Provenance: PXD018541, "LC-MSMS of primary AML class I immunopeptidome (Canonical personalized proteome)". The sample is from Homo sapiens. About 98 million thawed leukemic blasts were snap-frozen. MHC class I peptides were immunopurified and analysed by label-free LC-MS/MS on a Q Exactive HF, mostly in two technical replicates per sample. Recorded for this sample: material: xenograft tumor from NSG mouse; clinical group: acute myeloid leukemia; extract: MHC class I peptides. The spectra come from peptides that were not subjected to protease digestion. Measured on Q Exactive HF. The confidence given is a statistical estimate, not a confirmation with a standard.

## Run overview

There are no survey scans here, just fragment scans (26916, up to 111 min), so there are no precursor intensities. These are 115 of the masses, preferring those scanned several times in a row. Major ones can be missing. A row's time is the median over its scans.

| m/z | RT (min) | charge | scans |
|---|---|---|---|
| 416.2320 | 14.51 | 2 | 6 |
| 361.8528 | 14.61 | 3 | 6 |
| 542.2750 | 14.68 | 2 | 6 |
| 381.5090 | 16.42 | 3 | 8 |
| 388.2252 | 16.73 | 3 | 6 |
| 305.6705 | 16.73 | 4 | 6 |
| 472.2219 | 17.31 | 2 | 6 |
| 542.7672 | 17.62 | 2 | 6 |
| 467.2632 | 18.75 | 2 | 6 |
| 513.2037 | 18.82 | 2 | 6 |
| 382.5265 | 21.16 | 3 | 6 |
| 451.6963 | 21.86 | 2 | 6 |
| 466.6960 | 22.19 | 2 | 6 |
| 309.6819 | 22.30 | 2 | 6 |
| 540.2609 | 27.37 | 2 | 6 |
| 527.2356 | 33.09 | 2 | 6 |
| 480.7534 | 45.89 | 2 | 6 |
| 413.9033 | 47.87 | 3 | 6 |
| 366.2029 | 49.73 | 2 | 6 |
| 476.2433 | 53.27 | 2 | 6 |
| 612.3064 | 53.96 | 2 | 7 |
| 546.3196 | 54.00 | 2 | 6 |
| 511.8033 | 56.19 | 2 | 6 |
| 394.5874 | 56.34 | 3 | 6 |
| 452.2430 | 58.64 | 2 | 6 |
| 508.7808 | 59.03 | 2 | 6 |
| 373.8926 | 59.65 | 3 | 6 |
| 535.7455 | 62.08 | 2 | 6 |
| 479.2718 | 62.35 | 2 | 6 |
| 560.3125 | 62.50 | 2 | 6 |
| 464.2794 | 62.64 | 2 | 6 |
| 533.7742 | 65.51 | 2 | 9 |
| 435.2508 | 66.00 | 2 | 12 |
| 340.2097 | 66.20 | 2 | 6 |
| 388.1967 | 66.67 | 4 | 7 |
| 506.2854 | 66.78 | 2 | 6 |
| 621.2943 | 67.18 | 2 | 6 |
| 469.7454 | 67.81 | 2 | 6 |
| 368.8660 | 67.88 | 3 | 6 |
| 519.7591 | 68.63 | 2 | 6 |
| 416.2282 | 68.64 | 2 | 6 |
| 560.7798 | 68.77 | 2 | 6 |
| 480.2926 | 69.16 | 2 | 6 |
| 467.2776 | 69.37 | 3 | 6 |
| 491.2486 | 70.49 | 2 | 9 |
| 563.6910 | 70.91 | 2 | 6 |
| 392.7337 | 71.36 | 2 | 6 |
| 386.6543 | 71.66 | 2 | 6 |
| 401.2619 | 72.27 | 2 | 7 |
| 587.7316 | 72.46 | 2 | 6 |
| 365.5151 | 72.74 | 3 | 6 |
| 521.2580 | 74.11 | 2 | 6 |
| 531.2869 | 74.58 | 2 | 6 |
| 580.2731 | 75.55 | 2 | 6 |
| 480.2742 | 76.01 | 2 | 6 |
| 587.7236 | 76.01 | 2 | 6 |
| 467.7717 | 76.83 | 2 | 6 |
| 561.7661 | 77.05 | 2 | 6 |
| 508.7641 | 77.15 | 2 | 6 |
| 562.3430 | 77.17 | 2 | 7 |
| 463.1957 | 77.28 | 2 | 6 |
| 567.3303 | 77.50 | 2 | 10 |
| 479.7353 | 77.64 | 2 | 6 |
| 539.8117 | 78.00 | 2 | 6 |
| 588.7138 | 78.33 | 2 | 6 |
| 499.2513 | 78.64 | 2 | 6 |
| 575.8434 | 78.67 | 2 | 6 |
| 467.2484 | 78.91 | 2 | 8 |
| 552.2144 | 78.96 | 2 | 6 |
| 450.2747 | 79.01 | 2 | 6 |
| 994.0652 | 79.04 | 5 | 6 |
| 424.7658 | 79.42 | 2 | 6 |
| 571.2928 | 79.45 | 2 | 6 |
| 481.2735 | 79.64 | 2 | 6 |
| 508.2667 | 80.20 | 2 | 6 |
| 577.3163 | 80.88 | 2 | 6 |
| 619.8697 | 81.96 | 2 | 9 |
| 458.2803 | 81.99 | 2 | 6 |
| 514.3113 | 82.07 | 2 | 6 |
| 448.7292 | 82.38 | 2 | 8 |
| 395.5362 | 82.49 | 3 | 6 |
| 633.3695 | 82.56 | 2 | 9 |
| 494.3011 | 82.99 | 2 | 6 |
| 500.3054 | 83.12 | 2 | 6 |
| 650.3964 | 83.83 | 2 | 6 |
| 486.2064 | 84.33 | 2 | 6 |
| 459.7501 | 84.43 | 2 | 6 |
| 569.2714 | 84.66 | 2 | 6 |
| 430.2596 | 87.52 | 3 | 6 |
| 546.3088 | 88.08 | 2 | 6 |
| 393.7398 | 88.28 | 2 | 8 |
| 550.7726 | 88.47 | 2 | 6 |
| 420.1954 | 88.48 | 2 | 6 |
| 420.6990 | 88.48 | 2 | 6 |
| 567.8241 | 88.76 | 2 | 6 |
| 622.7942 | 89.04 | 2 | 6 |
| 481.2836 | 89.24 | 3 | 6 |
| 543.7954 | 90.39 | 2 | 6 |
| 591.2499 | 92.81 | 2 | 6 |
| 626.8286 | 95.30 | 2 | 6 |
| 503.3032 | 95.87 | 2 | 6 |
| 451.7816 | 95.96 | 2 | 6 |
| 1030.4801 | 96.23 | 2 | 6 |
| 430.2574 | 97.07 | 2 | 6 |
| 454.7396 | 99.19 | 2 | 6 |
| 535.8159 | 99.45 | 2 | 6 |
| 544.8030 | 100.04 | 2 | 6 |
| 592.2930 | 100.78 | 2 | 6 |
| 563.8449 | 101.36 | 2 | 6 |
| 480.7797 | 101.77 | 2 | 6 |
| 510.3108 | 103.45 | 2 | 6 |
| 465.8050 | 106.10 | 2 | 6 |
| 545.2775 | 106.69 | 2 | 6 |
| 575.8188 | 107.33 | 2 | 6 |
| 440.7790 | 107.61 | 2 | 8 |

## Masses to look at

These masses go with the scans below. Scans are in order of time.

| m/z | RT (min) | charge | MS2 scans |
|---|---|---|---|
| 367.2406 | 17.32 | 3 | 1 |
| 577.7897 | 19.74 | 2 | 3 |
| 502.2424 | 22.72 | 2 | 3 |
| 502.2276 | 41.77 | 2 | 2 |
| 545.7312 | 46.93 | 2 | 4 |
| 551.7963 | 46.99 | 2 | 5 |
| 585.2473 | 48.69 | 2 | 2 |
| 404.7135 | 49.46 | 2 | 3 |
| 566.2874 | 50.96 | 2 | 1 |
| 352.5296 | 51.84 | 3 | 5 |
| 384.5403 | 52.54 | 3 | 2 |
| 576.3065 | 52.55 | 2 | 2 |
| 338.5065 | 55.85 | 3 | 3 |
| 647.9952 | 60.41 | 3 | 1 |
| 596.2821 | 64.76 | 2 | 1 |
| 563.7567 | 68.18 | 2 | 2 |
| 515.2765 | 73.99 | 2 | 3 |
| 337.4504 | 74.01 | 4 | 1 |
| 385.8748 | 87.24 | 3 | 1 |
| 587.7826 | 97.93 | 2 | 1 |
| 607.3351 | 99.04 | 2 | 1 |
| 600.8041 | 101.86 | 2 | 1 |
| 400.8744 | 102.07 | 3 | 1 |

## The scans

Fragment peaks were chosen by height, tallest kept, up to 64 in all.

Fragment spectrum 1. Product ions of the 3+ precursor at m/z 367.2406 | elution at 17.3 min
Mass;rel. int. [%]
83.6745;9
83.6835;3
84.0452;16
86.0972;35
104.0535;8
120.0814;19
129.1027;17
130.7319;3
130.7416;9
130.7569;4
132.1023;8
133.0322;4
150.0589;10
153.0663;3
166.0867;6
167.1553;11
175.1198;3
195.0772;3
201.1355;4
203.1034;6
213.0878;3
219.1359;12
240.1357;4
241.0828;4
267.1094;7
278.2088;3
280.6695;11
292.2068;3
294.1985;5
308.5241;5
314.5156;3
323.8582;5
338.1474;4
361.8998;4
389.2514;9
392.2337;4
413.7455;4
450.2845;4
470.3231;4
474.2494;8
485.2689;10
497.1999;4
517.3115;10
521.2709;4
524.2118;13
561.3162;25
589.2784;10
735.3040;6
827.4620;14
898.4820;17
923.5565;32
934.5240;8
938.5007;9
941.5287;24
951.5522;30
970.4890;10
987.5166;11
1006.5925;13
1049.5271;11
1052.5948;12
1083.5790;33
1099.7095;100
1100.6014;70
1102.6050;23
Match: GRKKIQITR (90%)
Peak identities: 175.1198 y1, 389.2514 y3, 517.3115 y4, 470.3231 b4, 292.2068 b5 2+, 1099.7095 p, 84.0452 Q-NH3 immonium, 86.0972 L/I immonium
Probable co-eluting peptide: IRNKDRPAM, 3+, precursor 367.54. Ions: 150.0589 y1, 474.2494 y4, 589.2784 y5, 951.5522 b8, 987.5166 y8

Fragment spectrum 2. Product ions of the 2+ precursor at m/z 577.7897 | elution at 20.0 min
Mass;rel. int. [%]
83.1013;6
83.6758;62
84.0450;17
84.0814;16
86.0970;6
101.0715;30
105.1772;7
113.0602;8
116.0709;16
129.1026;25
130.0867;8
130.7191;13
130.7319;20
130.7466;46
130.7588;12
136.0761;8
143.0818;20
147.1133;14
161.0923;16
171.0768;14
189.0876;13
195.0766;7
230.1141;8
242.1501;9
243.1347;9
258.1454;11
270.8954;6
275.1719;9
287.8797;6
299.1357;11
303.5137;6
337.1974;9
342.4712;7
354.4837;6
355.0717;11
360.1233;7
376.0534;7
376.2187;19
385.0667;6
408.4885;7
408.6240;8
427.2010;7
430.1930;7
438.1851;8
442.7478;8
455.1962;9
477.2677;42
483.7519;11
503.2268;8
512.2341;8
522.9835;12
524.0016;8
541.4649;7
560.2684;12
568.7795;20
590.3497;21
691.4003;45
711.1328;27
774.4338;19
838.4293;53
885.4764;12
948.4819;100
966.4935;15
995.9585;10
Match: STQM[Oxidation]TITTQK (99%)
Peak identities: 147.1133 y1, 275.1719 y2, 376.2187 y3, 477.2677 y4, 590.3497 y5, 691.4003 y6, 838.4293 y7, 966.4935 y8, 483.7519 y8 2+, 189.0876 b2, 129.1026 y1-H2O, 130.0867 y1-NH3, 258.1454 y2-NH3, 337.1974 y6-H2O 2+, 774.4338 y7-CH4SO, 948.4819 y8-H2O, 171.0768 b2-H2O, 299.1357 b3-H2O, 161.0923 a2, 568.7795 p-H2O 2+, 230.1141 internal TQ, 84.0450 Q-NH3 immonium, 84.0814 K-NH3 immonium, 86.0970 L/I immonium, 101.0715 Q immonium

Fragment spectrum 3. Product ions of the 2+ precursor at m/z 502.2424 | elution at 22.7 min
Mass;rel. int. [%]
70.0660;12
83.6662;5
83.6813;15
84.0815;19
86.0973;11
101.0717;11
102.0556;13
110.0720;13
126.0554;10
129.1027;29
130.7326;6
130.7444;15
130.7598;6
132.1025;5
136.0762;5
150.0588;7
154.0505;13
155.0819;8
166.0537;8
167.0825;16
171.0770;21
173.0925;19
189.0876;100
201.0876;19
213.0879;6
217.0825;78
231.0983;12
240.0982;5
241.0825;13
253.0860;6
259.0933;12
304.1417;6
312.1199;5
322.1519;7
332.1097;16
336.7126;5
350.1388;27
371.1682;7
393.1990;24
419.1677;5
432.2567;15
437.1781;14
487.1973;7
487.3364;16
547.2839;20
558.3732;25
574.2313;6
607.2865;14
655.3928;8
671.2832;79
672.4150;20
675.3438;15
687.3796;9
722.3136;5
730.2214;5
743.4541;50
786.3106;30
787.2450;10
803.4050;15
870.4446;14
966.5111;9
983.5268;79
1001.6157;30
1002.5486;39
Match: AEQQDSGRL (90%)
Peak identities: 132.1025 y1, 432.2567 y4, 547.2839 y5, 675.3438 y6, 803.4050 y7, 201.0876 b2, 393.1990 y7-H2O 2+, 312.1199 b3-NH3, 173.0925 a2, 86.0973 L/I immonium, 101.0717 Q immonium, 102.0556 E immonium
Probable co-eluting peptide: SEDPSHPSM[Oxidation], 2+, precursor 501.70. Ions: 166.0537 y1, 217.0825 b2, 253.0860 y2, 332.1097 b3, 350.1388 y3, 487.1973 y4, 574.2313 y5, 671.2832 y6, 786.3106 y7

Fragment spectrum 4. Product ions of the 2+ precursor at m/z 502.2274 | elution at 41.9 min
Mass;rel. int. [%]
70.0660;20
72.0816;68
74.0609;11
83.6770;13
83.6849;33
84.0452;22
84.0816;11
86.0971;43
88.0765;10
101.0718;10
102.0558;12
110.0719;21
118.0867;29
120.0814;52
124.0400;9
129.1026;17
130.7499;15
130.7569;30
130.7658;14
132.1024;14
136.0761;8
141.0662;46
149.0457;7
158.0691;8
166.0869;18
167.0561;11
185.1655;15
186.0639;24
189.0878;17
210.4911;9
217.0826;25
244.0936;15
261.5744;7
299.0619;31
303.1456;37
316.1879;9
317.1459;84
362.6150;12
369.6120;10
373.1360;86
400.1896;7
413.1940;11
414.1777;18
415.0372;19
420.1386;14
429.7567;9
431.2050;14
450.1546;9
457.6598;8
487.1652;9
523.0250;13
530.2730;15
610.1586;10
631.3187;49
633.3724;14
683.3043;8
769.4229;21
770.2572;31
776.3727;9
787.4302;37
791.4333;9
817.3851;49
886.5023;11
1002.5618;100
Match: GEGETVQHF (99%)
Peak identities: 166.0869 y1, 303.1456 y2, 431.2050 y3, 530.2730 y4, 631.3187 y5, 817.3851 y7, 244.0936 b3, 373.1360 b4, 413.1940 y3-H2O, 414.1777 y3-NH3, 400.1896 y7-H2O 2+, 683.3043 b7-H2O, 72.0816 V immonium, 74.0609 T immonium, 84.0452 E-H2O immonium, 101.0718 Q immonium, 102.0558 E immonium, 110.0719 H immonium, 120.0814 F immonium

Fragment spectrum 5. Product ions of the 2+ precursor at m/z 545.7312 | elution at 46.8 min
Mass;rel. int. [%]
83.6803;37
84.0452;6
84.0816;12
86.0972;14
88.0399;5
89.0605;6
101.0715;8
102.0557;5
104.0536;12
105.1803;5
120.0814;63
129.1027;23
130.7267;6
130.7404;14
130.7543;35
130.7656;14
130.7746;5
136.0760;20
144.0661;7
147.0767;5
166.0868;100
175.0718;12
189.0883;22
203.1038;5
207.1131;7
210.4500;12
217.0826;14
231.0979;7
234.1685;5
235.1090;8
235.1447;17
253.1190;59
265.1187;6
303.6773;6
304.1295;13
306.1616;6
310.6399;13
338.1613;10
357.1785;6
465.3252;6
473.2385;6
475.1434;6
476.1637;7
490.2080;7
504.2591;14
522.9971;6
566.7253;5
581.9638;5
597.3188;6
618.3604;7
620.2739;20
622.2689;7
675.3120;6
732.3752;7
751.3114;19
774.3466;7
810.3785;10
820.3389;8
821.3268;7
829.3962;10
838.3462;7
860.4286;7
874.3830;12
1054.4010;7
Match: DTKQM[Oxidation]MSSF (99%)
Peak identities: 166.0868 y1, 253.1190 y2, 874.3830 y7, 217.0826 b2, 473.2385 b4, 620.2739 b5, 310.6399 b5 2+, 751.3114 b6, 838.3462 b7, 235.1090 y2-H2O, 810.3785 y7-CH4SO, 774.3466 b7-CH4SO, 820.3389 b7-H2O, 821.3268 b7-NH3, 88.0399 a1, 189.0883 a2, 147.0767 internal SS-CO, 175.0718 internal SS, 84.0452 Q-NH3 immonium, 84.0816 K-NH3 immonium, 101.0715 Q immonium, 104.0536 M immonium, 120.0814 F immonium

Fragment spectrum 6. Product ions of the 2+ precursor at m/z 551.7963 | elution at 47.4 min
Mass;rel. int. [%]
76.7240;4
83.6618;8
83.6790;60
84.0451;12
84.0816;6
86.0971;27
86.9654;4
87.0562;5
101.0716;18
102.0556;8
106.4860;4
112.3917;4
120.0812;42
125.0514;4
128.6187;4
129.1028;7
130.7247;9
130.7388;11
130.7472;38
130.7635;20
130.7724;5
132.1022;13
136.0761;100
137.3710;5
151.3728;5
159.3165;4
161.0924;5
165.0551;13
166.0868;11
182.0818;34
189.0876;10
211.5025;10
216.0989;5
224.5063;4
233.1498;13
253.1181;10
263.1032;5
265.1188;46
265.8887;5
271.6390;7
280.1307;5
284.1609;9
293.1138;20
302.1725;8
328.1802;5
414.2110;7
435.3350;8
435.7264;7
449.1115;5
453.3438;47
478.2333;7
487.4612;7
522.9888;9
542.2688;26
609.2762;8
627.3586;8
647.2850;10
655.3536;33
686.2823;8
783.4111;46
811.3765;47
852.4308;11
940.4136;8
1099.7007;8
Match: REQQLQSTL (99%)
Peak identities: 132.1022 y1, 233.1498 y2, 414.2110 b3, 542.2688 b4, 271.6390 b4 2+, 655.3536 b5, 328.1802 b5 2+, 783.4111 b6, 435.7264 b7 2+, 302.1725 y3-H2O, 852.4308 b7-H2O, 627.3586 a5, 84.0451 E-H2O immonium, 86.0971 L/I immonium, 101.0716 Q immonium, 102.0556 E immonium

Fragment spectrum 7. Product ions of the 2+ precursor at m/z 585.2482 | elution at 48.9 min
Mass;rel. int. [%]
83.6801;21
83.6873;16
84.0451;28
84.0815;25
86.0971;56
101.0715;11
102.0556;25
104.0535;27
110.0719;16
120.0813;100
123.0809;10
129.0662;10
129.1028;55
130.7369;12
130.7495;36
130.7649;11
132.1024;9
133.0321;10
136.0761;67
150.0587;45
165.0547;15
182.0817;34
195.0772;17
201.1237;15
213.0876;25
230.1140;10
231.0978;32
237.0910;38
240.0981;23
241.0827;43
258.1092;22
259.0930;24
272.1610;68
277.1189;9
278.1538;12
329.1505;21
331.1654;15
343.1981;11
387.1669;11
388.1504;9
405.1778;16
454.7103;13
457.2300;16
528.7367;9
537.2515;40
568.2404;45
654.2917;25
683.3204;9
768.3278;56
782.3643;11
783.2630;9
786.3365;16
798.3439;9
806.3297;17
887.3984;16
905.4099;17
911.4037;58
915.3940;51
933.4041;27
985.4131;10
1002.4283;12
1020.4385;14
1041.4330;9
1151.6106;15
Match: EEEQRNFSM (99%)
Peak identities: 150.0587 y1, 237.0910 y2, 782.3643 y6, 911.4037 y7, 259.0930 b2, 786.3365 b6, 933.4041 b7, 1020.4385 b8, 241.0827 b2-H2O, 768.3278 b6-H2O, 915.3940 b7-H2O, 1002.4283 b8-H2O, 102.0556 a1, 231.0978 a2, 905.4099 a7, 84.0451 E-H2O immonium, 101.0715 Q immonium, 104.0535 M immonium, 120.0813 F immonium

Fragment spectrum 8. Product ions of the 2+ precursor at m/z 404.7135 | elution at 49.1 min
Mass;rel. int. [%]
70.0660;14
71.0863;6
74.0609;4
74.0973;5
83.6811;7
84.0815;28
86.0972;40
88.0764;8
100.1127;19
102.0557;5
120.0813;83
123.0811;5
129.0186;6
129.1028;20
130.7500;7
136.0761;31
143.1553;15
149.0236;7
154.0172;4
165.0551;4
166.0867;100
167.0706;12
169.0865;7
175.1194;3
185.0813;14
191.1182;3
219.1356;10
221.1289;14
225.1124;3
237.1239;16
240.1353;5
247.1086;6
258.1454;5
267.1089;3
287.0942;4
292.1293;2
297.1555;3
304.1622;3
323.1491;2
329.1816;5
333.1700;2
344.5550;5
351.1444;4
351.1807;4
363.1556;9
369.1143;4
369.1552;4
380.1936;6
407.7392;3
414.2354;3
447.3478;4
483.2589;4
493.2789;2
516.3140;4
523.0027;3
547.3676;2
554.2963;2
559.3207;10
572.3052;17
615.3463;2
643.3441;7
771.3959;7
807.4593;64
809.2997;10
Match: KEGVSAAF (99%)
Peak identities: 166.0867 y1, 237.1239 y2, 258.1454 b2, 414.2354 b4, 572.3052 b6, 643.3441 b7, 240.1353 b2-H2O, 297.1555 b3-H2O, 483.2589 b5-H2O, 554.2963 b6-H2O, 615.3463 a7, 329.1816 internal VSAA, 84.0815 K-NH3 immonium, 102.0557 E immonium, 120.0813 F immonium

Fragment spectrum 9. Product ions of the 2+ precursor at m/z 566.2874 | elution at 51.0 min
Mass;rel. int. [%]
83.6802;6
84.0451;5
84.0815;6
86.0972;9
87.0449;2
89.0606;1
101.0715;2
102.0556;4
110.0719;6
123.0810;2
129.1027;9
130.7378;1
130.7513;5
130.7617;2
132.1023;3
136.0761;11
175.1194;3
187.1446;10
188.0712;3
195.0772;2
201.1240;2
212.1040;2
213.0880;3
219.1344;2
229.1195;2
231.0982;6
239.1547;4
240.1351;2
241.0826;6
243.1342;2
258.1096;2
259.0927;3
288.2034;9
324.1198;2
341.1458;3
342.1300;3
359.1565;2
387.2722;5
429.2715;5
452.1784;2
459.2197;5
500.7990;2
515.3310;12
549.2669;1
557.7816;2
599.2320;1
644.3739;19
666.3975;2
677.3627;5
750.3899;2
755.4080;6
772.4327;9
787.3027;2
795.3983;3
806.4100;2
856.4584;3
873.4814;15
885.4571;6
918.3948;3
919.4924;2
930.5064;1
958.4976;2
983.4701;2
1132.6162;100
Match: EETQEQVRL (99%)
Peak identities: 132.1023 y1, 288.2034 y2, 387.2722 y3, 515.3310 y4, 644.3739 y5, 772.4327 y6, 873.4814 y7, 259.0927 b2, 755.4080 y6-NH3, 856.4584 y7-NH3, 241.0826 b2-H2O, 342.1300 b3-H2O, 599.2320 b5-H2O, 102.0556 a1, 231.0982 a2, 341.1458 internal ETQ-H2O, 359.1565 internal ETQ, 84.0451 E-H2O immonium, 86.0972 L/I immonium, 101.0715 Q immonium
Probable co-eluting peptide: GRLEPLYER, 2+, precursor 566.81. Ions: 175.1194 y1, 666.3975 b6, 677.3627 y5, 806.4100 y6, 919.4924 y7, 958.4976 b8

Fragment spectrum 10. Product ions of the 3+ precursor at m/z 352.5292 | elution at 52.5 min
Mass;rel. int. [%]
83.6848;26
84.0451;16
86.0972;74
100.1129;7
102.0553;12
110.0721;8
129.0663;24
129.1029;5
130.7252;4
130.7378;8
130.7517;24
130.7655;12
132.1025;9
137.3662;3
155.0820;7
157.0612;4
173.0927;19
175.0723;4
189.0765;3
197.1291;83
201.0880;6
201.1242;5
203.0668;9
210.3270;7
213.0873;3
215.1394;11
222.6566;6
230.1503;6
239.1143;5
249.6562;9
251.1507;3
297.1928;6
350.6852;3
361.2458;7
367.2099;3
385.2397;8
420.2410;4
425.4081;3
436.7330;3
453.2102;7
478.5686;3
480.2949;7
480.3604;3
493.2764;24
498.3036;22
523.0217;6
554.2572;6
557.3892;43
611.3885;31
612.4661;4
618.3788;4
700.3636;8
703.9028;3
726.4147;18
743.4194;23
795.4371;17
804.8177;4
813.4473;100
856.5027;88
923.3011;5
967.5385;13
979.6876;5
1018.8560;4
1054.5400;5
Match: EISDIHTKL (99%)
Peak identities: 132.1025 y1, 361.2458 y3, 498.3036 y4, 249.6562 y4 2+, 611.3885 y5, 726.4147 y6, 813.4473 y7, 480.2949 y4-H2O, 297.1928 y5-H2O 2+, 795.4371 y7-H2O, 102.0553 a1, 215.1394 a2, 367.2099 internal HTK, 453.2102 internal SDIH, 84.0451 E-H2O immonium, 86.0972 L/I immonium, 110.0721 H immonium

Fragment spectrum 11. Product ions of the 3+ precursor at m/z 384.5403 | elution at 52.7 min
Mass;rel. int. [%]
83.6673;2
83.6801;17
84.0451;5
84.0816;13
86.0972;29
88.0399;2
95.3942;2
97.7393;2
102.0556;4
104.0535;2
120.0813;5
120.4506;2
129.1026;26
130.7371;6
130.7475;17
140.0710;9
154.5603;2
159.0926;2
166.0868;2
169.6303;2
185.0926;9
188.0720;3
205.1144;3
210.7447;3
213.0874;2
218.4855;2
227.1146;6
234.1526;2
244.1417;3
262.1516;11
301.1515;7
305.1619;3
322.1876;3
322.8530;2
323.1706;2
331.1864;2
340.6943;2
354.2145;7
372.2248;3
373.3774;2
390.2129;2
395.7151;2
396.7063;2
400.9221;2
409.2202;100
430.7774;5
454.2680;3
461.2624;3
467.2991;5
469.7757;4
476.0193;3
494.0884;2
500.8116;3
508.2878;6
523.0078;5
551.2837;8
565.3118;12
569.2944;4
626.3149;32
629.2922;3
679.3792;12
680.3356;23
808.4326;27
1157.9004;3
Match: ETIKDGVSRF (99%)
Peak identities: 166.0868 y1, 322.1876 y2, 409.2202 y3, 205.1144 y3 2+, 508.2878 y4, 565.3118 y5, 680.3356 y6, 808.4326 y7, 461.2624 y8 2+, 305.1619 y2-NH3, 395.7151 y7-H2O 2+, 213.0874 b2-H2O, 454.2680 b4-H2O, 569.2944 b5-H2O, 626.3149 b6-H2O, 102.0556 a1, 244.1417 internal SR, 301.1515 internal KDG, 84.0451 E-H2O immonium, 84.0816 K-NH3 immonium, 86.0972 L/I immonium, 88.0399 D immonium, 120.0813 F immonium

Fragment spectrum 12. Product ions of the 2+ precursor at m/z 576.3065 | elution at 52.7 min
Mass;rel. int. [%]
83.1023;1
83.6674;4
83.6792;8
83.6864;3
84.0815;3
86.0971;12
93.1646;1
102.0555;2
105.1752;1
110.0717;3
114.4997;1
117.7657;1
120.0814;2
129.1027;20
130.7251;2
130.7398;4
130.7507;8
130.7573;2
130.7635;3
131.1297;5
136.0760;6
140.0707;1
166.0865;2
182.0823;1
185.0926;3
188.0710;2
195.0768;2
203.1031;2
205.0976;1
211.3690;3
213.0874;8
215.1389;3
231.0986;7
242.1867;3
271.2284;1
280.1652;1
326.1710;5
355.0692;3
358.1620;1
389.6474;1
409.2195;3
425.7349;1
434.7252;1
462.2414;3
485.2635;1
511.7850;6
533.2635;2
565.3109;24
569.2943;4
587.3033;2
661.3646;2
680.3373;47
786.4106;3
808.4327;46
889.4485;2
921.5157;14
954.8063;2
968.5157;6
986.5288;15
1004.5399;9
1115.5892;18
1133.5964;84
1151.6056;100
Same neutral mass as scan 11, at another charge and at about the same time. The peaks in common include scan 11's y1, y3, y5, y6 and y7.
Match: ETIKDGVSRF (99%)
Peak identities: 166.0865 y1, 409.2195 y3, 565.3109 y5, 680.3373 y6, 808.4327 y7, 921.5157 y8, 511.7850 y9 2+, 231.0986 b2, 587.3033 b5, 986.5288 b9, 213.0874 b2-H2O, 326.1710 b3-H2O, 569.2943 b5-H2O, 968.5157 b9-H2O, 102.0555 a1, 203.1031 a2, 1151.6056 p, 84.0815 K-NH3 immonium, 86.0971 L/I immonium, 120.0814 F immonium

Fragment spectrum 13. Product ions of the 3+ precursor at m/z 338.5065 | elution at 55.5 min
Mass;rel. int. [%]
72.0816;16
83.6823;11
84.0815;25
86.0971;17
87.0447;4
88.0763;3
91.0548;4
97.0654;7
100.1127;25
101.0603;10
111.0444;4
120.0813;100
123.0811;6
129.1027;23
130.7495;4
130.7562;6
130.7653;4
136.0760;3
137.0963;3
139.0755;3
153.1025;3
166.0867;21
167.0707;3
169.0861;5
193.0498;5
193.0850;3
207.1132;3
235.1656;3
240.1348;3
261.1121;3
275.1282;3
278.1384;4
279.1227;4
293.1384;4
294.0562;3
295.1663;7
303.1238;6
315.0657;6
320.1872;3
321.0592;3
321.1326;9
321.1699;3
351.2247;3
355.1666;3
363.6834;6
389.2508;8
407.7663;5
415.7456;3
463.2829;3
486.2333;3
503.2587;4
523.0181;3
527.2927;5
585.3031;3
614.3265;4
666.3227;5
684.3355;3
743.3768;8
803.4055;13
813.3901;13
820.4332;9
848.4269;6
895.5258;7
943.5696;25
Match: KENGGKFSF (99%)
Peak identities: 166.0867 y1, 585.3031 y5, 486.2333 b5, 614.3265 b6, 848.4269 b8, 240.1348 b2-H2O, 820.4332 a8, 84.0815 K-NH3 immonium, 120.0813 F immonium

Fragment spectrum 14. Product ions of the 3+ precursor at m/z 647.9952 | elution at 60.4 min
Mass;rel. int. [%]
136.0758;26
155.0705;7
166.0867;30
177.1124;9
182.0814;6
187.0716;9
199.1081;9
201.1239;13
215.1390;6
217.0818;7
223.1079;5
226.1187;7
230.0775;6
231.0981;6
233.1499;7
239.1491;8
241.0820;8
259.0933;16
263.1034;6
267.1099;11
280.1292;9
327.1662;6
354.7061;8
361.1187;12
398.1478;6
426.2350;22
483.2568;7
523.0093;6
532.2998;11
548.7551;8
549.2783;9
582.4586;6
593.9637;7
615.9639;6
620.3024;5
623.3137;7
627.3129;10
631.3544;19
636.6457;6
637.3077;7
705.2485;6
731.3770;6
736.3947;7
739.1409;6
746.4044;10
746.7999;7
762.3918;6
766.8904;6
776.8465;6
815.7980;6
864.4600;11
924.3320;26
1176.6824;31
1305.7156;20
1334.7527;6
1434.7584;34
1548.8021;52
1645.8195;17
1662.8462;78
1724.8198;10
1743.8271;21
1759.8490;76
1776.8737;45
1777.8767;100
Match: HEKEVLQKAIEENNNF (99%)
Peak identities: 166.0867 y1, 280.1292 y2, 267.1099 b2, 623.3137 b5, 736.3947 b6, 864.4600 b7, 532.2998 b9 2+, 1176.6824 b10, 1305.7156 b11, 1434.7584 b12, 1548.8021 b13, 1662.8462 b14, 1776.8737 b15, 263.1034 y2-NH3, 1645.8195 b14-NH3, 1759.8490 b15-NH3, 231.0981 internal EE-CO, 241.0820 internal EE-H2O, 259.0933 internal EE

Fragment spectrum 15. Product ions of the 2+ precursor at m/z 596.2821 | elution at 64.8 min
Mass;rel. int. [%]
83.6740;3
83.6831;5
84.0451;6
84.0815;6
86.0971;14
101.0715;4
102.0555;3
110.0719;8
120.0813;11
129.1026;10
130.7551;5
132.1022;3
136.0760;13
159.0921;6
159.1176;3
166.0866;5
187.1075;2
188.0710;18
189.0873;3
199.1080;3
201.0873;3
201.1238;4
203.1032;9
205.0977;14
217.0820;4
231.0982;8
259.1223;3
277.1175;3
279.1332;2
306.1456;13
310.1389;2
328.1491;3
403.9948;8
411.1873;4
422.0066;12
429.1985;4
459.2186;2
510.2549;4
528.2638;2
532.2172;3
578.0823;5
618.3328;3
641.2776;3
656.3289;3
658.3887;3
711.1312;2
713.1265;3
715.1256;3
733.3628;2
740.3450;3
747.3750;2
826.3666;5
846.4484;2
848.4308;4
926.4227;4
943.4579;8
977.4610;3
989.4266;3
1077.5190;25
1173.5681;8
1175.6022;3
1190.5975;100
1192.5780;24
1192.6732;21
Match: TEPTETVQTW (99%)
Peak identities: 205.0977 y1, 306.1456 y2, 231.0982 b2, 328.1491 b3, 429.1985 b4, 943.4579 y8-H2O, 310.1389 b3-H2O, 411.1873 b4-H2O, 641.2776 b6-H2O, 740.3450 b7-H2O, 203.1032 a2, 84.0451 E-H2O immonium, 101.0715 Q immonium, 102.0555 E immonium, 159.0921 W immonium

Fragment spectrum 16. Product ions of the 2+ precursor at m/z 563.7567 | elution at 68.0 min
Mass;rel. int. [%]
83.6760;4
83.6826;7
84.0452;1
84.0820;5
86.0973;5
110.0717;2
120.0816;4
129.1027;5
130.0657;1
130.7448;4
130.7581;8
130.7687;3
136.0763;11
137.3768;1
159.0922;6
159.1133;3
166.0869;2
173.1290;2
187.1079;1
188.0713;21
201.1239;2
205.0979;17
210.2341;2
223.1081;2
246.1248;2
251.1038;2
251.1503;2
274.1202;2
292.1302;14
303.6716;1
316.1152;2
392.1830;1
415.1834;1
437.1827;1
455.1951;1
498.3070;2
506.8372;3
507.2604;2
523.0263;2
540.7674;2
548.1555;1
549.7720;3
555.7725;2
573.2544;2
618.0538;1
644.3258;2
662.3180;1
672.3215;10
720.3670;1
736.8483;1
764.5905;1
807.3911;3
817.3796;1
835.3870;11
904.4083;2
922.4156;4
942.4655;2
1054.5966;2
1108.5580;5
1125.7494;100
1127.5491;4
Match: KEGEEVYSW (99%)
Peak identities: 205.0979 y1, 292.1302 y2, 455.1951 y3, 573.2544 b5, 672.3215 b6, 835.3870 b7, 922.4156 b8, 274.1202 y2-H2O, 437.1827 y3-H2O, 817.3796 b7-H2O, 904.4083 b8-H2O, 644.3258 a6, 807.3911 a7, 316.1152 internal EGE, 392.1830 internal EVY, 415.1834 internal GEEV, 84.0452 E-H2O immonium, 84.0820 K-NH3 immonium, 136.0763 Y immonium, 159.0922 W immonium

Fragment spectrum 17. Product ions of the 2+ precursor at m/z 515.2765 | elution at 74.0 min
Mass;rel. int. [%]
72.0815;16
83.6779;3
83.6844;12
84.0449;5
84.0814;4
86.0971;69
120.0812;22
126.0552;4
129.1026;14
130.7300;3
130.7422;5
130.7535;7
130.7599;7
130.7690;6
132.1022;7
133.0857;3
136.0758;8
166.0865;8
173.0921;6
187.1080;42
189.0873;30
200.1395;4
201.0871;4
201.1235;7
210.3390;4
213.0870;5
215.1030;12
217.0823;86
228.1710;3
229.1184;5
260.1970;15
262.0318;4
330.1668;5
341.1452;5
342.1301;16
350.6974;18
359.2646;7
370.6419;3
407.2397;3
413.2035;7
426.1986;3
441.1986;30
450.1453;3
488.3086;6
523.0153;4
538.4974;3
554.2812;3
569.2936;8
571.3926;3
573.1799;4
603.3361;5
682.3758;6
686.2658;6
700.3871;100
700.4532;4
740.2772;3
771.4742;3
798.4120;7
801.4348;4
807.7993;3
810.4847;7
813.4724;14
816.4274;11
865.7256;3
Match: SEIPDEVKL (99%)
Peak identities: 132.1022 y1, 260.1970 y2, 359.2646 y3, 488.3086 y4, 603.3361 y5, 700.3871 y6, 350.6974 y6 2+, 813.4724 y7, 407.2397 y7 2+, 217.0823 b2, 330.1668 b3, 682.3758 y6-H2O, 189.0873 a2, 201.1235 internal EV-CO, 213.0870 internal PD, 228.1710 internal VK, 229.1184 internal EV, 342.1301 internal PDE, 441.1986 internal PDEV, 569.2936 internal PDEVK, 72.0815 V immonium, 84.0449 E-H2O immonium, 84.0814 K-NH3 immonium, 86.0971 L/I immonium

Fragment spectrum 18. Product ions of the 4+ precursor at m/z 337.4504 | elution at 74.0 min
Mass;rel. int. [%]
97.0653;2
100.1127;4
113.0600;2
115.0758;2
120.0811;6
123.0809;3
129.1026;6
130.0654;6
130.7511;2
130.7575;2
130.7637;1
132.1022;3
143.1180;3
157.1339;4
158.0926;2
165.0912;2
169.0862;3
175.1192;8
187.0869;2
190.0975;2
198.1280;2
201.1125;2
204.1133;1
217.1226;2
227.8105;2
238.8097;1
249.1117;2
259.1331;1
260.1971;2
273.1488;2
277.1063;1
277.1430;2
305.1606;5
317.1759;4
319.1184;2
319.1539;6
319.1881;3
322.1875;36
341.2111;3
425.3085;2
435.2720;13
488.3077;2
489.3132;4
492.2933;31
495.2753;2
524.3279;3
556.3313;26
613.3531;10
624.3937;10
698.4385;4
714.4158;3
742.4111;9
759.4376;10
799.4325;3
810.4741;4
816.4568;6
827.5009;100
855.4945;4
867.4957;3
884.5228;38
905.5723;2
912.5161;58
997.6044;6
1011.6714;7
Match: RRKDWIGIFR (99%)
Peak identities: 175.1192 y1, 322.1875 y2, 435.2720 y3, 492.2933 y4, 556.3313 b4, 742.4111 b5, 855.4945 b6, 912.5161 b7, 158.0926 y1-NH3, 305.1606 y2-NH3, 714.4158 a5, 827.5009 a6, 884.5228 a7, 120.0811 F immonium

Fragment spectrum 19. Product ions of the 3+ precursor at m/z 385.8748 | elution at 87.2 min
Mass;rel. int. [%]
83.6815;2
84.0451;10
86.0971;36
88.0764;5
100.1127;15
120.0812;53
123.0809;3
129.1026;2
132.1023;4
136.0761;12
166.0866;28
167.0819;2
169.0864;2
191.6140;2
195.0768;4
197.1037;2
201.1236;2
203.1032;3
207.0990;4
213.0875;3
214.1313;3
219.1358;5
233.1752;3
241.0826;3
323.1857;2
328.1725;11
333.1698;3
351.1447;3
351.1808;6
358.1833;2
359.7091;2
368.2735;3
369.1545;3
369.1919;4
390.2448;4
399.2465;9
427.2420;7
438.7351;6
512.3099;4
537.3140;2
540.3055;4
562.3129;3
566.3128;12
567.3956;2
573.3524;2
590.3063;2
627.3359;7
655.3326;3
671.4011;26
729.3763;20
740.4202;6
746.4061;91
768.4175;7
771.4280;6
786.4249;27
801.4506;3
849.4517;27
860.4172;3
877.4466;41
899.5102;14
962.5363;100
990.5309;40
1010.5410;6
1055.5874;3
Match: GRNVYRMLF (99%)
Peak identities: 166.0866 y1, 566.3128 y4, 729.3763 y5, 214.1313 b2, 328.1725 b3, 427.2420 b4, 590.3063 b5, 746.4061 b6, 877.4466 b7, 990.5309 b8, 197.1037 b2-NH3, 860.4172 b7-NH3, 399.2465 a4, 562.3129 a5, 849.4517 a7, 962.5363 a8, 86.0971 L/I immonium, 120.0812 F immonium, 136.0761 Y immonium

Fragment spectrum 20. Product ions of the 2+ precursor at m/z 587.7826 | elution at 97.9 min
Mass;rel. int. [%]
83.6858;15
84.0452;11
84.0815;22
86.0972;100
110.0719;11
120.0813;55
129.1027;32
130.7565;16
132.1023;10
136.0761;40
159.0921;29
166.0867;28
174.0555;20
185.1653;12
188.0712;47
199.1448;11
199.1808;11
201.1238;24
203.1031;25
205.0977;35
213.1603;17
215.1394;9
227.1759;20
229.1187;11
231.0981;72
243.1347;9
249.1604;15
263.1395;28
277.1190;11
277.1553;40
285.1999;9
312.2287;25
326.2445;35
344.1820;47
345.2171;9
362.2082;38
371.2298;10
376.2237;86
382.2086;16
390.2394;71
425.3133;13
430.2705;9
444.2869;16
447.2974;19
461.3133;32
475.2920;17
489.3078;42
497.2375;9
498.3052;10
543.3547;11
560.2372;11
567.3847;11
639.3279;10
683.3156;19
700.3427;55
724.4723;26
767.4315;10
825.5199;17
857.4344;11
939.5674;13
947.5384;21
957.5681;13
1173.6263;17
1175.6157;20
Match: TEIMPGINNW (90%)
Peak identities: 205.0977 y1, 700.3427 y6, 231.0981 b2, 344.1820 b3, 683.3156 y6-NH3, 203.1031 a2, 382.2086 internal PGIN, 84.0452 E-H2O immonium, 86.0972 L/I immonium, 159.0921 W immonium

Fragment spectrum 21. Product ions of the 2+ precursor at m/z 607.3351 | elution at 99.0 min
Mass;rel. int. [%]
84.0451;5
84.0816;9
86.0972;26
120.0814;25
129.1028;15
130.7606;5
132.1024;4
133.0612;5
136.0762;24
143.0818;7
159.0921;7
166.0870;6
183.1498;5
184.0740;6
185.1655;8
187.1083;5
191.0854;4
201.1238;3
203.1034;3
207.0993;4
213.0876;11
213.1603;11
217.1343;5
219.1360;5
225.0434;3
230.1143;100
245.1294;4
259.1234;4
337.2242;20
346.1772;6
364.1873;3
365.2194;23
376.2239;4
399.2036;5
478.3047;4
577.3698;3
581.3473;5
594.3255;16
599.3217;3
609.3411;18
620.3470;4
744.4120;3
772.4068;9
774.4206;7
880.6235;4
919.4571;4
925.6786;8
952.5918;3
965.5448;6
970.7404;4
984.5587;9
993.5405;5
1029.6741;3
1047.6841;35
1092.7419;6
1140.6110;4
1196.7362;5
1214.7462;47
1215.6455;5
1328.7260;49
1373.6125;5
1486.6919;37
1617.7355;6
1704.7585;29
Match: LVYPFPGPIPN (99%)
Peak identities: 133.0612 y1, 230.1143 y2, 594.3255 y6, 213.1603 b2, 376.2239 b3, 620.3470 b5, 774.4206 b7, 984.5587 b9, 213.0876 y2-NH3, 185.1655 a2, 365.2194 internal PGPI, 399.2036 internal PFPG, 609.3411 internal PFPGPI, 86.0972 L/I immonium, 120.0814 F immonium, 136.0762 Y immonium

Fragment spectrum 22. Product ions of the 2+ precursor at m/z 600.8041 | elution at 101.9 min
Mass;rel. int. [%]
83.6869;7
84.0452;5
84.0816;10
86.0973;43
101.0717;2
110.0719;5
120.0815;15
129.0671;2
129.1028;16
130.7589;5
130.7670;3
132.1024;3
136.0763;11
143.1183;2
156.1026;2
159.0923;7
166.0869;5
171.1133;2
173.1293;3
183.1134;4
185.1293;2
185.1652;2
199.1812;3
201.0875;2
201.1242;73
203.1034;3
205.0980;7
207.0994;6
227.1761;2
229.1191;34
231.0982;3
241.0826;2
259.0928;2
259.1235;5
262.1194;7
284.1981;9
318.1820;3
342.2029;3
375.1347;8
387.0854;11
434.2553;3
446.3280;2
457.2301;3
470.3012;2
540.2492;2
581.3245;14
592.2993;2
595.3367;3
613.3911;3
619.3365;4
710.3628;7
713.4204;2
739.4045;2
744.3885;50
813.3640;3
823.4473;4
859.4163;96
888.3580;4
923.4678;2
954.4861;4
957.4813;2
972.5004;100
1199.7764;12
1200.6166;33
Match: DIIDYFRKM (90%)
Peak identities: 434.2553 y3, 581.3245 y4, 744.3885 y5, 859.4163 y6, 972.5004 y7, 229.1191 b2, 342.2029 b3, 457.2301 b4, 923.4678 b7, 954.4861 y7-H2O, 201.1242 a2, 592.2993 p-NH3 2+, 1200.6166 p, 199.1812 internal II-CO, 227.1761 internal II, 595.3367 internal YFRK, 84.0816 K-NH3 immonium, 86.0973 L/I immonium, 120.0815 F immonium, 136.0763 Y immonium

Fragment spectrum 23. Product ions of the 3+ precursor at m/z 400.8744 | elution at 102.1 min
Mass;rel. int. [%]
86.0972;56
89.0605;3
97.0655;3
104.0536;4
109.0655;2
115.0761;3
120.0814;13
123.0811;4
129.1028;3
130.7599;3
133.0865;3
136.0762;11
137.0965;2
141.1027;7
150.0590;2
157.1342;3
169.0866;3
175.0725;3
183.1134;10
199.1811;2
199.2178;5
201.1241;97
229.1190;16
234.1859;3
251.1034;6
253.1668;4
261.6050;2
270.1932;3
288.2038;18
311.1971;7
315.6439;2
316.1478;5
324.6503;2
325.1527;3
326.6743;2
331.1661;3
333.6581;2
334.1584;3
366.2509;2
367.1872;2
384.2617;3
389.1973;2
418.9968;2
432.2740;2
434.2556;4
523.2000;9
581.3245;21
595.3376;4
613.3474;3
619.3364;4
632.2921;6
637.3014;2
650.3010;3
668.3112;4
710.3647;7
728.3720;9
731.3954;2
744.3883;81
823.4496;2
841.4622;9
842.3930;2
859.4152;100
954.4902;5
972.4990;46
Same neutral mass as scan 22, in a different charge state and at about the same time. Recurring here: scan 22's b2, y3, y4, y5, y6 and y7.
Match: DIIDYFRKM (99%)
Peak identities: 150.0590 y1, 434.2556 y3, 581.3245 y4, 744.3883 y5, 859.4152 y6, 972.4990 y7, 229.1190 b2, 842.3930 y6-NH3, 954.4902 y7-H2O, 201.1241 a2, 432.2740 internal FRK, 595.3376 internal YFRK, 86.0972 L/I immonium, 104.0536 M immonium, 120.0814 F immonium, 136.0762 Y immonium

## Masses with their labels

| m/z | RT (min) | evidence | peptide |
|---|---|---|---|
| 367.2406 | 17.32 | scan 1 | GRKKIQITR |
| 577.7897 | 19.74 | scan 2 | STQM[Oxidation]TITTQK |
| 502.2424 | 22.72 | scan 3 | AEQQDSGRL |
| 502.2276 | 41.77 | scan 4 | GEGETVQHF |
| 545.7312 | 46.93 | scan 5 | DTKQM[Oxidation]MSSF |
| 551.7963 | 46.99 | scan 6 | REQQLQSTL |
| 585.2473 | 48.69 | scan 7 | EEEQRNFSM |
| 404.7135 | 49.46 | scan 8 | KEGVSAAF |
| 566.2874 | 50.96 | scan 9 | EETQEQVRL |
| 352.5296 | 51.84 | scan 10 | EISDIHTKL |
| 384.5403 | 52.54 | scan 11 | ETIKDGVSRF |
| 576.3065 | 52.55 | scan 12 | ETIKDGVSRF |
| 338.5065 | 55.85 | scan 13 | KENGGKFSF |
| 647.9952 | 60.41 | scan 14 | HEKEVLQKAIEENNNF |
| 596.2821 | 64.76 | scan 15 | TEPTETVQTW |
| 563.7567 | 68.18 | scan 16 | KEGEEVYSW |
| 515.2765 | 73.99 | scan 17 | SEIPDEVKL |
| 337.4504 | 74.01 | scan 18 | RRKDWIGIFR |
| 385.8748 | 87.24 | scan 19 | GRNVYRMLF |
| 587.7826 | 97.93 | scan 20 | TEIMPGINNW |
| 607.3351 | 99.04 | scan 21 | LVYPFPGPIPN |
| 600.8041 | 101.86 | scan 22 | DIIDYFRKM |
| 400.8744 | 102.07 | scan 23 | DIIDYFRKM |